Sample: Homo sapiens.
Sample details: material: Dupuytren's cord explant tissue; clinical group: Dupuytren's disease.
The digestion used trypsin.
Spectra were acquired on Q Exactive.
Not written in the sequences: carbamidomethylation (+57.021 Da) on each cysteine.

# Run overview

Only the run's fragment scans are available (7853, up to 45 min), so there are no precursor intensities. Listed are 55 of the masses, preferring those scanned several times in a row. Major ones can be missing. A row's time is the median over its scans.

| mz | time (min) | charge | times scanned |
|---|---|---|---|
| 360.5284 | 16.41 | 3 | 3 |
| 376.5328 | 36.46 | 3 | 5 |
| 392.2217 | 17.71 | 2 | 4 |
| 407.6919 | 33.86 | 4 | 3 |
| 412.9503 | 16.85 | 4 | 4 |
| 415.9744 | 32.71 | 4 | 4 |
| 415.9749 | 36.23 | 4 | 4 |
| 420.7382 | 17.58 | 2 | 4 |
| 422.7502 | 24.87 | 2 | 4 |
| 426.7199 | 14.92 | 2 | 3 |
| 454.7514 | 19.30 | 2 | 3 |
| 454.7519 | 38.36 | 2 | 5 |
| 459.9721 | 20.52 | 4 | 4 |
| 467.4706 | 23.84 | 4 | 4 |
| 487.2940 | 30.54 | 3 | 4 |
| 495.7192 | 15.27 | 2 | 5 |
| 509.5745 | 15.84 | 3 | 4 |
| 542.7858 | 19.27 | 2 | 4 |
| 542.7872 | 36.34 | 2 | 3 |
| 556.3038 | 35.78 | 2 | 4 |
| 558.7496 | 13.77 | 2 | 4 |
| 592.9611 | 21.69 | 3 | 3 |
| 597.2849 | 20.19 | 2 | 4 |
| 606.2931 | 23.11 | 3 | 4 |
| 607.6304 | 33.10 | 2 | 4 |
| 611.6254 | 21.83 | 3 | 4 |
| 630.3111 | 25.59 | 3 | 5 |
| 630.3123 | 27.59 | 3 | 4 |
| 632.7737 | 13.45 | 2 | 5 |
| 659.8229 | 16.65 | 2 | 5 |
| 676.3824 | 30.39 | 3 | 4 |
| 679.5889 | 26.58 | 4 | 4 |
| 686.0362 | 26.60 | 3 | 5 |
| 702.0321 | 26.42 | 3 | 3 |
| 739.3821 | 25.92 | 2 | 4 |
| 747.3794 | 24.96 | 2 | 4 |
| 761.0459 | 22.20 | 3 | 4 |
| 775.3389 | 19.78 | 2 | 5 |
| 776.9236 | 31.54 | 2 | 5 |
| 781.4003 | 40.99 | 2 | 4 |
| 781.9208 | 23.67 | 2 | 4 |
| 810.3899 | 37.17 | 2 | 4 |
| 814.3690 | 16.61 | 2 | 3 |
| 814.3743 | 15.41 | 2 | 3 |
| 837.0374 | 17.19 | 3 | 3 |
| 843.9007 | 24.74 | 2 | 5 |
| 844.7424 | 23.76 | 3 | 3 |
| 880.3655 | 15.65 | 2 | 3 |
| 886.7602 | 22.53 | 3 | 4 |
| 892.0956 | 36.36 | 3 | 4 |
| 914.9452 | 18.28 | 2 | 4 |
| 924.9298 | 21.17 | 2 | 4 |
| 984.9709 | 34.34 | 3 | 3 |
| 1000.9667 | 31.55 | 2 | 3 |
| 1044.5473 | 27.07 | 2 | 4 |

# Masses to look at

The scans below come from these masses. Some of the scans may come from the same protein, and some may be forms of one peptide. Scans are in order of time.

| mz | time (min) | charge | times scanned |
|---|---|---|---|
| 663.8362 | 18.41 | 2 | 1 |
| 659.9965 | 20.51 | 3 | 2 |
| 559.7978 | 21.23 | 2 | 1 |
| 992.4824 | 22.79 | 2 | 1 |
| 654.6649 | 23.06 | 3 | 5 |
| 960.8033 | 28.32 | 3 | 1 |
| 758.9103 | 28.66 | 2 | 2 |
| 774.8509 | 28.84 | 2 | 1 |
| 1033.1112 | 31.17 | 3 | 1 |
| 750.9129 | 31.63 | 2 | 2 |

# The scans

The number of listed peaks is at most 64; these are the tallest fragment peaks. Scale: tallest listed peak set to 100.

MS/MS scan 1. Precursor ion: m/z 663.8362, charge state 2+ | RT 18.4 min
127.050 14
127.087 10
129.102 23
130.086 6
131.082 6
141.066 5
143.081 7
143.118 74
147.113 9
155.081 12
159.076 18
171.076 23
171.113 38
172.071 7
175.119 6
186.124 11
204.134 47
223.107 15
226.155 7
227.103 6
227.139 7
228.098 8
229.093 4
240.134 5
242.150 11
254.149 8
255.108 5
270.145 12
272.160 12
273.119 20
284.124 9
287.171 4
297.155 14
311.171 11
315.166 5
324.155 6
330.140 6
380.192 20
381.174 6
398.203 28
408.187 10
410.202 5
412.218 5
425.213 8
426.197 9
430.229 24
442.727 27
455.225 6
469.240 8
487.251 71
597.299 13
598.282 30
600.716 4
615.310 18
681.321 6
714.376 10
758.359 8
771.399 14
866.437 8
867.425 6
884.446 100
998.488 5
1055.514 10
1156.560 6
Match: GLTGNP[Oxidation]GVQGPEGK
Estimated confidence: 0.90
From: Collagen alpha-2(V) chain (COL5A2, P05997)
Peak labels: {"127.087": "internal-GP-CO", "129.102": "y(1)-H2O", "130.086": "y(1)-NH3", "131.082": "internal-TG-CO", "141.066": "internal-TG-H2O", "143.081": "internal-P[Oxidation]G-CO", "143.118": "a(2)", "147.113": "y(1)", "155.081": "internal-GP", "159.076": "internal-TG", "171.076": "internal-P[Oxidation]G", "171.113": "b(2)", "172.071": "internal-GN", "186.124": "y(2)-H2O", "204.134": "y(2)", "227.103": "internal-PE", "228.098": "internal-NP[Oxidation]", "254.149": "b(3)-H2O", "255.108": "internal-TGN-H2O", "270.145": "internal-P[Oxidation]GV", "272.160": "b(3)", "273.119": "internal-TGN", "284.124": "internal-GPE", "311.171": "b(4)-H2O", "315.166": "y(3)-H2O", "398.203": "internal-P[Oxidation]GVQ", "412.218": "y(4)-H2O", "425.213": "b(5)-H2O", "426.197": "b(5)-NH3", "430.229": "y(4)", "442.727": "y(9)++", "455.225": "internal-P[Oxidation]GVQG", "469.240": "y(5)-H2O", "487.251": "y(5)", "597.299": "y(6)-H2O", "598.282": "y(6)-NH3", "615.310": "y(6)", "714.376": "y(7)", "771.399": "y(8)", "866.437": "y(9)-H2O", "867.425": "y(9)-NH3", "884.446": "y(9)", "998.488": "y(10)", "1055.514": "y(11)", "1156.560": "y(12)"}

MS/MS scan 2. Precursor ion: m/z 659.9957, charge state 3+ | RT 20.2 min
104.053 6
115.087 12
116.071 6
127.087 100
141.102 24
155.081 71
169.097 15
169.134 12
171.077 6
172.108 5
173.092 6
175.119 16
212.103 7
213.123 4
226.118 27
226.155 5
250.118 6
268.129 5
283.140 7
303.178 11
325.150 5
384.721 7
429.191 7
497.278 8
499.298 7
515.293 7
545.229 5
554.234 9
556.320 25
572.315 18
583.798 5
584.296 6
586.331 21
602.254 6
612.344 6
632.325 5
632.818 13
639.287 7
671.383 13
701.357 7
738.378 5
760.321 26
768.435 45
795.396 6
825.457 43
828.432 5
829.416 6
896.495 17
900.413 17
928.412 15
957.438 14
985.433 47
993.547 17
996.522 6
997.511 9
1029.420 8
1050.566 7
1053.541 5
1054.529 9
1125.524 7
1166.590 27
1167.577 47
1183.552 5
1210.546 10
Match: SGDRGETGPAGPAGPVGP[Oxidation]VGAR
Estimated confidence: 0.65
Alternative assignments: something else (0.35)
From: Collagen alpha-1(I) chain (COL1A1, P02452), if the peptide is right
Peak labels: {"175.119": "y(1)", "226.118": "internal-GPA", "283.140": "internal-GPAG", "303.178": "y(3)", "384.721": "y(8)++", "429.191": "b(9)++", "497.278": "y(11)++", "515.293": "y(5)", "572.315": "y(6)", "602.254": "b(6)", "671.383": "y(7)", "760.321": "b(8)", "768.435": "y(8)", "825.457": "y(9)", "896.495": "y(10)", "900.413": "a(10)", "928.412": "b(10)", "957.438": "a(11)", "985.433": "b(11)", "993.547": "y(11)", "1050.566": "y(12)", "1210.546": "b(14)"}

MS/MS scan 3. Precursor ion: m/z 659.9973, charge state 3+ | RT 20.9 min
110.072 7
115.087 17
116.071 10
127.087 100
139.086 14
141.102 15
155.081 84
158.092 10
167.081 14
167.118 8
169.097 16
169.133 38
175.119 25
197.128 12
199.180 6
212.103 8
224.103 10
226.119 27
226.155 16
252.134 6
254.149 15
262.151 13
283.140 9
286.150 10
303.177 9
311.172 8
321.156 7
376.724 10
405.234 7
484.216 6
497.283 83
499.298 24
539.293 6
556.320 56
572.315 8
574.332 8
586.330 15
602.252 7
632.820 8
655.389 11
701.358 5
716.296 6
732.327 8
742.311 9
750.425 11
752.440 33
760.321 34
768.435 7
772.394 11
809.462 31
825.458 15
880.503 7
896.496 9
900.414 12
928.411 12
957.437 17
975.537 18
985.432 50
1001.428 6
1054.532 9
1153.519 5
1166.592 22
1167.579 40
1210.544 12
Match: SGDRGETGPAGPAGP[Oxidation]VGPVGAR
Estimated confidence: 0.60
Alternative assignments: SGDRGETGPAGP[Oxidation]AGPVGPVGAR (0.10); something else (0.30)
Too few site-determining ions to place the modification firmly.
From: Collagen alpha-1(I) chain (COL1A1, P02452), if the peptide is right
Peak labels for the leading candidate: {"158.092": "y(1)-NH3", "175.119": "y(1)", "226.119": "internal-GPA", "254.149": "internal-VGP", "283.140": "internal-GPAG", "286.150": "y(3)-NH3", "303.177": "y(3)", "311.172": "internal-GPVG", "484.216": "b(11)-H2O++", "499.298": "y(5)", "539.293": "y(6)-NH3", "556.320": "y(6)", "602.252": "b(6)", "655.389": "y(7)", "732.327": "a(8)", "742.311": "b(8)-H2O", "760.321": "b(8)", "768.435": "y(8)", "825.458": "y(9)", "896.496": "y(10)", "900.414": "a(10)", "928.411": "b(10)", "957.437": "a(11)", "985.432": "b(11)", "1153.519": "b(13)", "1210.544": "b(14)"}

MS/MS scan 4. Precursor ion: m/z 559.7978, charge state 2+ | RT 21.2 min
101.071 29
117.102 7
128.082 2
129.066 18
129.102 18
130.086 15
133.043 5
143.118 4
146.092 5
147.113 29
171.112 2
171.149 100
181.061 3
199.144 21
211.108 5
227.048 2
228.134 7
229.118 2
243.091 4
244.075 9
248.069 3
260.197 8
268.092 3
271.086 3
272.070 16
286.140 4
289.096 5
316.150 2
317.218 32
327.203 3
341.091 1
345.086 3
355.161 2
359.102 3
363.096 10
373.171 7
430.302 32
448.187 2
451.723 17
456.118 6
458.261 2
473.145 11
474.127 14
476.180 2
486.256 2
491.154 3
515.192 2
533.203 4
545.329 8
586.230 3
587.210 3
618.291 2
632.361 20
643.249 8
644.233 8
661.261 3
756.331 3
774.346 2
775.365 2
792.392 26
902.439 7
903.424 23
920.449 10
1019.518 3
Match: VVQCSDLGLK
Estimated confidence: 0.99
From: Biglycan (BGN, P21810)
Peak labels: {"101.071": "Q immonium", "129.102": "y(1)-H2O", "130.086": "y(1)-NH3", "133.043": "C(cam) immonium", "143.118": "internal-LG-CO", "147.113": "y(1)", "171.112": "internal-LG", "171.149": "a(2)", "199.144": "b(2)", "228.134": "internal-VQ", "229.118": "internal-DL", "248.069": "internal-CS", "260.197": "y(2)", "286.140": "internal-DLG", "289.096": "internal-QC", "316.150": "internal-SDL", "317.218": "y(3)", "327.203": "b(3)", "345.086": "internal-CSD-H2O", "363.096": "internal-CSD", "373.171": "internal-SDLG", "430.302": "y(4)", "451.723": "y(8)-H2O++", "476.180": "internal-CSDL", "491.154": "internal-QCSD", "545.329": "y(5)", "632.361": "y(6)", "775.365": "y(7)-NH3", "792.392": "y(7)", "902.439": "y(8)-H2O", "903.424": "y(8)-NH3", "920.449": "y(8)", "1019.518": "y(9)"}

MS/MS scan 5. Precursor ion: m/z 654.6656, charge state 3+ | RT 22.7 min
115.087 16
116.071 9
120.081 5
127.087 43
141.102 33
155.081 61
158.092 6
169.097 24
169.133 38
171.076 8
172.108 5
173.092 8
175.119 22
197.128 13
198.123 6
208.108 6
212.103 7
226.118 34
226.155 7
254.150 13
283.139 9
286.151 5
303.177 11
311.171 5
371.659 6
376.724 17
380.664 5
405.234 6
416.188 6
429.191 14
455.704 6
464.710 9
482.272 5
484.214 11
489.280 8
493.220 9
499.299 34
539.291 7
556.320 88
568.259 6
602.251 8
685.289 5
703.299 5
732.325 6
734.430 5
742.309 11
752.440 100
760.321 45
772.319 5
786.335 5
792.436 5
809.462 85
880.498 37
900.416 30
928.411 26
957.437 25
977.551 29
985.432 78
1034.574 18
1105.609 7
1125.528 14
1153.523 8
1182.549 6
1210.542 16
Match: SGDRGETGPAGPAGPVGPVGAR
Estimated confidence: 0.99
From: Collagen alpha-1(I) chain (COL1A1, P02452)
Peak labels: {"127.087": "internal-GP-CO", "141.102": "internal-PA-CO", "155.081": "internal-GP", "158.092": "y(1)-NH3", "169.097": "internal-PA", "169.133": "internal-PV-CO", "175.119": "y(1)", "197.128": "internal-PV", "226.118": "internal-GPA", "254.150": "internal-GPV", "283.139": "internal-GPAG", "286.151": "y(3)-NH3", "303.177": "y(3)", "311.171": "internal-GPVG", "371.659": "b(8)-H2O++", "376.724": "y(8)++", "380.664": "b(8)++", "405.234": "y(9)++", "416.188": "b(4)", "429.191": "b(9)++", "455.704": "b(10)-H2O++", "464.710": "b(10)++", "482.272": "y(5)-NH3", "484.214": "b(11)-H2O++", "489.280": "y(11)++", "493.220": "b(11)++", "499.299": "y(5)", "539.291": "y(6)-NH3", "556.320": "y(6)", "568.259": "b(13)-H2O++", "602.251": "b(6)", "685.289": "b(7)-H2O", "703.299": "b(7)", "732.325": "a(8)", "742.309": "b(8)-H2O", "752.440": "y(8)", "760.321": "b(8)", "792.436": "y(9)-NH3", "809.462": "y(9)", "880.498": "y(10)", "900.416": "a(10)", "928.411": "b(10)", "957.437": "a(11)", "977.551": "y(11)", "985.432": "b(11)", "1034.574": "y(12)", "1105.609": "y(13)", "1125.528": "a(13)", "1153.523": "b(13)", "1182.549": "a(14)", "1210.542": "b(14)"}

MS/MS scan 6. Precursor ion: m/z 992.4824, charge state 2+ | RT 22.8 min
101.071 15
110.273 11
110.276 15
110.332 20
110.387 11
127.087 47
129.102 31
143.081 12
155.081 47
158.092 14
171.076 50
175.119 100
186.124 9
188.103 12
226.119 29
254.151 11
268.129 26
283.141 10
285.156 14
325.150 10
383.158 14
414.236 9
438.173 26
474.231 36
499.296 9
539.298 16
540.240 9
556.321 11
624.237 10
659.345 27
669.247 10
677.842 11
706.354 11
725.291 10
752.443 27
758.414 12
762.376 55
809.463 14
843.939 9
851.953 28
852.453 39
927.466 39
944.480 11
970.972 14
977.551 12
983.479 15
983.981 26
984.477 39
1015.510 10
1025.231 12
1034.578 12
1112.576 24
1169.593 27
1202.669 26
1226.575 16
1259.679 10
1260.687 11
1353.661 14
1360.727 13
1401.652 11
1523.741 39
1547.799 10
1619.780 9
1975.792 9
Compared with scan 5, this peptide measures about 21.98 Da heavier. Shared peaks include scan 5's y(1), y(5), y(6), y(8), y(9), y(11) and y(12). Moved by the same mass: scan 5's b(4) to 438.173, b(6) to 624.237, b(7) to 725.291.
Match: SGDRGETGPAGPAGPVGPVGAR + a sodium ion in place of a proton (+21.982 Da) (site open)
Estimated confidence: 0.90
From: Collagen alpha-1(I) chain (COL1A1, P02452)
Peak labels: {"158.092": "y(1)-NH3", "175.119": "y(1)", "226.119": "internal-GPA", "254.151": "internal-GPV", "283.141": "internal-GPAG", "438.173": "b(4)", "499.296": "y(5)", "539.298": "y(6)-NH3", "556.321": "y(6)", "624.237": "b(6)", "725.291": "b(7)", "752.443": "y(8)", "809.463": "y(9)", "851.953": "y(19)++", "852.453": "y(19)++ isotope", "977.551": "y(11)", "983.479": "prec-H2O++", "983.981": "prec-NH3++", "984.477": "prec-NH3++ isotope", "1034.578": "y(12)", "1202.669": "y(14)", "1259.679": "y(15)", "1260.687": "y(15) isotope", "1360.727": "y(16)"}

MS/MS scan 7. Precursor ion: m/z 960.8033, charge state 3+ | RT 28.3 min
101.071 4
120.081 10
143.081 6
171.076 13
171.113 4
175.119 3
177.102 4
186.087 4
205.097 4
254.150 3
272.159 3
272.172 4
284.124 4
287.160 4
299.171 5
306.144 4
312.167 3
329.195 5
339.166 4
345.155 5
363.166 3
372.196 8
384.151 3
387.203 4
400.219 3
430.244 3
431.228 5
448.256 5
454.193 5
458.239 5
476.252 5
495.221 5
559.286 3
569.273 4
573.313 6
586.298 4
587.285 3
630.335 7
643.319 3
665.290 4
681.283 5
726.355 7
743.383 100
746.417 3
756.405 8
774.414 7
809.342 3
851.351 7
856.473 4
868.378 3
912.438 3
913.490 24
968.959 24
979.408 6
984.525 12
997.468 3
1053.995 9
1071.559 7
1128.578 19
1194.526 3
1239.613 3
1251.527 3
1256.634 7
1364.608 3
Match: GFTGLQGLP[Oxidation]GP[Oxidation]P[Oxidation]GPNGEQGSAGIP[Oxidation]GPFGPR
Estimated confidence: 0.65
Alternative assignments: GFTGLQGLP[Oxidation]GPP[Oxidation]GP[Oxidation]NGEQGSAGIP[Oxidation]GPFGPR (0.05); something else (0.30)
Too few site-determining ions to place the modification firmly.
From: Collagen alpha-2(V) chain (COL5A2, P05997), if the peptide is right
Peak labels for the leading candidate: {"101.071": "Q immonium", "120.081": "F immonium", "143.081": "internal-P[Oxidation]G-CO", "171.076": "internal-P[Oxidation]G", "171.113": "internal-GL", "175.119": "y(1)", "177.102": "a(2)", "186.087": "internal-QG", "205.097": "b(2)", "254.150": "internal-TGL-H2O", "272.159": "internal-TGL", "272.172": "y(2)", "284.124": "internal-P[Oxidation]GP[Oxidation]", "287.160": "y(5)++", "299.171": "internal-GLQ", "306.144": "b(3)", "312.167": "y(3)-NH3", "329.195": "y(3)", "345.155": "b(4)-H2O", "363.166": "b(4)", "372.196": "y(7)++", "400.219": "internal-TGLQ", "448.256": "a(5)", "454.193": "internal-P[Oxidation]GP[Oxidation]P[Oxidation]G", "458.239": "b(5)-H2O", "476.252": "b(5)", "495.221": "internal-P[Oxidation]P[Oxidation]GPN", "569.273": "internal-P[Oxidation]GPFGP", "573.313": "y(5)", "586.298": "b(6)-H2O", "587.285": "b(6)-NH3", "630.335": "y(6)", "643.319": "b(7)-H2O", "726.355": "y(7)-NH3", "743.383": "y(7)", "746.417": "a(8)", "756.405": "b(8)-H2O", "774.414": "b(8)", "856.473": "y(8)", "912.438": "y(19)++", "913.490": "y(9)", "968.959": "y(20)++", "984.525": "y(10)", "997.468": "y(21)++", "1053.995": "y(22)++", "1071.559": "y(11)", "1128.578": "y(12)", "1239.613": "y(13)-NH3", "1256.634": "y(13)"}

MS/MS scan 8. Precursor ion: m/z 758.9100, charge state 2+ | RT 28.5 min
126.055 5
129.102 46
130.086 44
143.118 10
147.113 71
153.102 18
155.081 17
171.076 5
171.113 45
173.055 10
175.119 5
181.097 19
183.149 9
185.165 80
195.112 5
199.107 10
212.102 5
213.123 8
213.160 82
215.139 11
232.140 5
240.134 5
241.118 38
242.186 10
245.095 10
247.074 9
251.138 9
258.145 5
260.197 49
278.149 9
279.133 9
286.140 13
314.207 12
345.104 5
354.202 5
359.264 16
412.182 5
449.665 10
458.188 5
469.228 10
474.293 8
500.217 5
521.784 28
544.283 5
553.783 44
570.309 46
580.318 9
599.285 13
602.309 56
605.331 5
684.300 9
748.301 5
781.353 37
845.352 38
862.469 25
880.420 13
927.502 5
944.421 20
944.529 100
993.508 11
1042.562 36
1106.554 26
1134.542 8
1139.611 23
Match: VLTPPM[Oxidation]GTVMDVLK
Estimated confidence: 0.98
From: Transforming growth factor-beta-induced protein ig-h3 (TGFBI, Q15582)
Peak labels: {"129.102": "y(1)-H2O", "130.086": "y(1)-NH3", "147.113": "y(1)", "185.165": "a(2)", "213.160": "b(2)", "240.134": "internal-GTV-H2O", "242.186": "y(2)-H2O", "258.145": "internal-GTV", "260.197": "y(2)", "314.207": "b(3)", "359.264": "y(3)", "474.293": "y(4)", "500.217": "internal-PPM[Oxidation]GT", "521.784": "y(10)-CH4SO++", "553.783": "y(10)++", "570.309": "y(11)-CH4SO++", "599.285": "internal-PPM[Oxidation]GTV", "602.309": "y(11)++", "605.331": "y(5)", "862.469": "y(8)", "1042.562": "y(10)-CH4SO", "1106.554": "y(10)", "1139.611": "y(11)-CH4SO"}

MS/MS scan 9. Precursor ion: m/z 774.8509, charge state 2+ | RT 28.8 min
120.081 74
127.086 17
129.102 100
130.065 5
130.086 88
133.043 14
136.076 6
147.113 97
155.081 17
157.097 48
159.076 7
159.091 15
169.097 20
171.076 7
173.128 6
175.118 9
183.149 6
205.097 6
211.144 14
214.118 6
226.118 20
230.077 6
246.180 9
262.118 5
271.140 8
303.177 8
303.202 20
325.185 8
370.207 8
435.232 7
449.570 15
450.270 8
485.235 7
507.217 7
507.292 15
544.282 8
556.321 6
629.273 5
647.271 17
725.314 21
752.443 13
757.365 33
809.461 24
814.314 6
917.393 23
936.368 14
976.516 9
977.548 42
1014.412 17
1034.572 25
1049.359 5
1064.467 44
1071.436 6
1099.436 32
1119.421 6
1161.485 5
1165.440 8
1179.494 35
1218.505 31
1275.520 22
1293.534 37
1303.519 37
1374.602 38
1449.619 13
Match: no confident match

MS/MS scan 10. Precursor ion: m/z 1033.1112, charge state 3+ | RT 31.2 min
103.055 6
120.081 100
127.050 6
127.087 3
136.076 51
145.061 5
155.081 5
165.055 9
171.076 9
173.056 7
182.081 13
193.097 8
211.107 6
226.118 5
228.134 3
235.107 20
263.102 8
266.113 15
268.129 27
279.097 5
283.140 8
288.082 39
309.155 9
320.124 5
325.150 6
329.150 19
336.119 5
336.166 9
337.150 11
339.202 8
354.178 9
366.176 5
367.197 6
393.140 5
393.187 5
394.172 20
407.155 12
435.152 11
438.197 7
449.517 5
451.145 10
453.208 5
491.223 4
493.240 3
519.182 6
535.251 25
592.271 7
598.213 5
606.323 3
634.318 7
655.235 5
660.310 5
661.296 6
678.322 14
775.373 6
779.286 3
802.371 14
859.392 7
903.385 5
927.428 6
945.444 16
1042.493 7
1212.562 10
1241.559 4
Match: none found

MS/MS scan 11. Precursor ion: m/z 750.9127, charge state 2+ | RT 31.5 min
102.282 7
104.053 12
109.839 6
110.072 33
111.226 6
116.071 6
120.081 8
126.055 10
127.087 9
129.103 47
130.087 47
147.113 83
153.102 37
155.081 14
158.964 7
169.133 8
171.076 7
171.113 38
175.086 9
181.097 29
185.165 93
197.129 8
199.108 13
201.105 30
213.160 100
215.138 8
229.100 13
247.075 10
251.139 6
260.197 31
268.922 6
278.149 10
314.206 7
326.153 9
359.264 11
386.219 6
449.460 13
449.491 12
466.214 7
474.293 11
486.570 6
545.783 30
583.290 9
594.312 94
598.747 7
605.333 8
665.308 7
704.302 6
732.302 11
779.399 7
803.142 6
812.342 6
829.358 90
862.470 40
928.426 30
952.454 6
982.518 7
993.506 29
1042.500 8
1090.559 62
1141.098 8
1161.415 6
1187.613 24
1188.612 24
Relative to scan 8, this peptide measures about 15.99 Da lighter. Shared peaks include scan 8's b(2), b(3), y(1), y(2), y(3), y(4), y(5) and y(8). Moved by the same mass, divided by the ion's charge: that scan's y(10) to 1090.559, y(10)++ to 545.783, y(11)++ to 594.312.
Match: VLTPPMGTVMDVLK
Estimated confidence: 0.99
From: Transforming growth factor-beta-induced protein ig-h3 (TGFBI, Q15582)
Peak labels: {"104.053": "M immonium", "129.103": "y(1)-H2O", "130.087": "y(1)-NH3", "147.113": "y(1)", "171.113": "internal-TP-CO", "181.097": "internal-TP-H2O", "185.165": "a(2)", "197.129": "internal-LT-H2O", "199.108": "internal-TP", "201.105": "internal-PM-CO", "213.160": "b(2)", "215.138": "internal-LT", "229.100": "internal-PM", "247.075": "internal-MD", "260.197": "y(2)", "314.206": "b(3)", "326.153": "internal-PPM", "359.264": "y(3)", "474.293": "y(4)", "545.783": "y(10)++", "583.290": "internal-PPMGTV", "594.312": "y(11)++", "605.333": "y(5)", "779.399": "b(8)-H2O", "862.470": "y(8)", "993.506": "y(9)", "1090.559": "y(10)", "1187.613": "y(11)", "1188.612": "y(11) isotope"}

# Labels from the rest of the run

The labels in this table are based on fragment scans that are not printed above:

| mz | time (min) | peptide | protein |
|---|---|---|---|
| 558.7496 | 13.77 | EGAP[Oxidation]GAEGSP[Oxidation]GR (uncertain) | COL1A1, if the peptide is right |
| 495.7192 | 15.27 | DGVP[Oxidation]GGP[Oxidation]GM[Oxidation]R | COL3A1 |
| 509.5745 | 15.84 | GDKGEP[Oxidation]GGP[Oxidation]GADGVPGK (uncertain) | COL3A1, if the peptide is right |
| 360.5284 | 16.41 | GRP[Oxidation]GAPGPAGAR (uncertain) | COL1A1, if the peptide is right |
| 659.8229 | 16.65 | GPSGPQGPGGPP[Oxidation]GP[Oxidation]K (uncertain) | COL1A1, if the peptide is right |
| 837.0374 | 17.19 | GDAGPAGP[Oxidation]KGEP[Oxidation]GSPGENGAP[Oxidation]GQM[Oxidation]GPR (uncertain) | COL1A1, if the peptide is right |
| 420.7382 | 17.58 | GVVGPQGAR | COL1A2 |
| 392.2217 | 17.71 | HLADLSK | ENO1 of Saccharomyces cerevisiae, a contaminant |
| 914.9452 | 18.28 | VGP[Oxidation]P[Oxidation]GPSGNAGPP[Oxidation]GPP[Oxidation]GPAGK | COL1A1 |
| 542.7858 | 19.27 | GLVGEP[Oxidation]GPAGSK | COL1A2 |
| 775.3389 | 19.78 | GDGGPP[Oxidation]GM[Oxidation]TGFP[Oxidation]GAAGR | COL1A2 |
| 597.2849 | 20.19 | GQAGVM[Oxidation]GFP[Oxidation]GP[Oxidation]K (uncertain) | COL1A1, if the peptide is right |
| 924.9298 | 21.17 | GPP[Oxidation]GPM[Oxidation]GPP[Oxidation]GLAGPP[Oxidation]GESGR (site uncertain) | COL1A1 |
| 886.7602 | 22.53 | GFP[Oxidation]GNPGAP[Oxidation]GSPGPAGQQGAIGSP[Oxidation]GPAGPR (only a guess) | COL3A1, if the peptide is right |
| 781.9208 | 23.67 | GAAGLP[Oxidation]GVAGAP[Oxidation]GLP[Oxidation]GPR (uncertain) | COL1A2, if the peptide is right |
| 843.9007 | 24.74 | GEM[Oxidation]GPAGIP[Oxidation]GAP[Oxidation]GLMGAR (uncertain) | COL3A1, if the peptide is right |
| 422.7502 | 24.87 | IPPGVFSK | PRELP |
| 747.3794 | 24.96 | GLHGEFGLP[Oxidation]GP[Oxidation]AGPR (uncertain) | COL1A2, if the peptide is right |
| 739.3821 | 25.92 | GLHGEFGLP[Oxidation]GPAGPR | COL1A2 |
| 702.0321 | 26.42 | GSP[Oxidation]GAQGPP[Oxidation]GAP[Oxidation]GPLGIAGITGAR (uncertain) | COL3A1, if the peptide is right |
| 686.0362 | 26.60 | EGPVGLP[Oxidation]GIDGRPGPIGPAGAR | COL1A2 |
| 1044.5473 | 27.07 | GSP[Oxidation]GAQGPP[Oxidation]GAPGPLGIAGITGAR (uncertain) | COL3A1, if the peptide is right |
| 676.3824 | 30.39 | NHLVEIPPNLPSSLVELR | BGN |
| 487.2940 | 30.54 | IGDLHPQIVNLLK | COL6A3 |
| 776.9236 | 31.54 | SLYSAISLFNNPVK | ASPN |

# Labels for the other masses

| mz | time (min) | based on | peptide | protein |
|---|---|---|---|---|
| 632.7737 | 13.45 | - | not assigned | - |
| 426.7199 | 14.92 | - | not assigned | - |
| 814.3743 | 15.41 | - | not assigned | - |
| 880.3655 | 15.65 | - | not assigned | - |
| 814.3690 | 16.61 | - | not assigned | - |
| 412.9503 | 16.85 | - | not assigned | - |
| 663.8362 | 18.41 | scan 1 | GLTGNP[Oxidation]GVQGPEGK | COL5A2 |
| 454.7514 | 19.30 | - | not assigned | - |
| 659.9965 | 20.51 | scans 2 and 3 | SGDRGETGPAGPAGPVGP[Oxidation]VGAR (uncertain) | COL1A1, if the peptide is right |
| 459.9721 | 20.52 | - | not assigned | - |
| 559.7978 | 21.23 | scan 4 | VVQCSDLGLK | BGN |
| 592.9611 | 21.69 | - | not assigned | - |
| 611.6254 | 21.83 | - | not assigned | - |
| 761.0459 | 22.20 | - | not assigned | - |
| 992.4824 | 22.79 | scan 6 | SGDRGETGPAGPAGPVGPVGAR, carrying a sodium ion in place of a proton (+21.982 Da) at an undetermined site | COL1A1 |
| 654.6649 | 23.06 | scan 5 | SGDRGETGPAGPAGPVGPVGAR | COL1A1 |
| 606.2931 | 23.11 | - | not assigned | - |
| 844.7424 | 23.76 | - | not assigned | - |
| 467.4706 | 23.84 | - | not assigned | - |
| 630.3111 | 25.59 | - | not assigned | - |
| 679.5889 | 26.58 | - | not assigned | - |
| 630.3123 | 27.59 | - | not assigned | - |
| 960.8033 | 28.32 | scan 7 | GFTGLQGLP[Oxidation]GP[Oxidation]P[Oxidation]GPNGEQGSAGIP[Oxidation]GPFGPR (uncertain) | COL5A2, if the peptide is right |
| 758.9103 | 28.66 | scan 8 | VLTPPM[Oxidation]GTVMDVLK | TGFBI |
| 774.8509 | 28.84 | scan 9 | not assigned | - |
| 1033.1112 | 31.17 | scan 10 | not assigned | - |
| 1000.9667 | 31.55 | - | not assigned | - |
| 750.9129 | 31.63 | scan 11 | VLTPPMGTVMDVLK | TGFBI |
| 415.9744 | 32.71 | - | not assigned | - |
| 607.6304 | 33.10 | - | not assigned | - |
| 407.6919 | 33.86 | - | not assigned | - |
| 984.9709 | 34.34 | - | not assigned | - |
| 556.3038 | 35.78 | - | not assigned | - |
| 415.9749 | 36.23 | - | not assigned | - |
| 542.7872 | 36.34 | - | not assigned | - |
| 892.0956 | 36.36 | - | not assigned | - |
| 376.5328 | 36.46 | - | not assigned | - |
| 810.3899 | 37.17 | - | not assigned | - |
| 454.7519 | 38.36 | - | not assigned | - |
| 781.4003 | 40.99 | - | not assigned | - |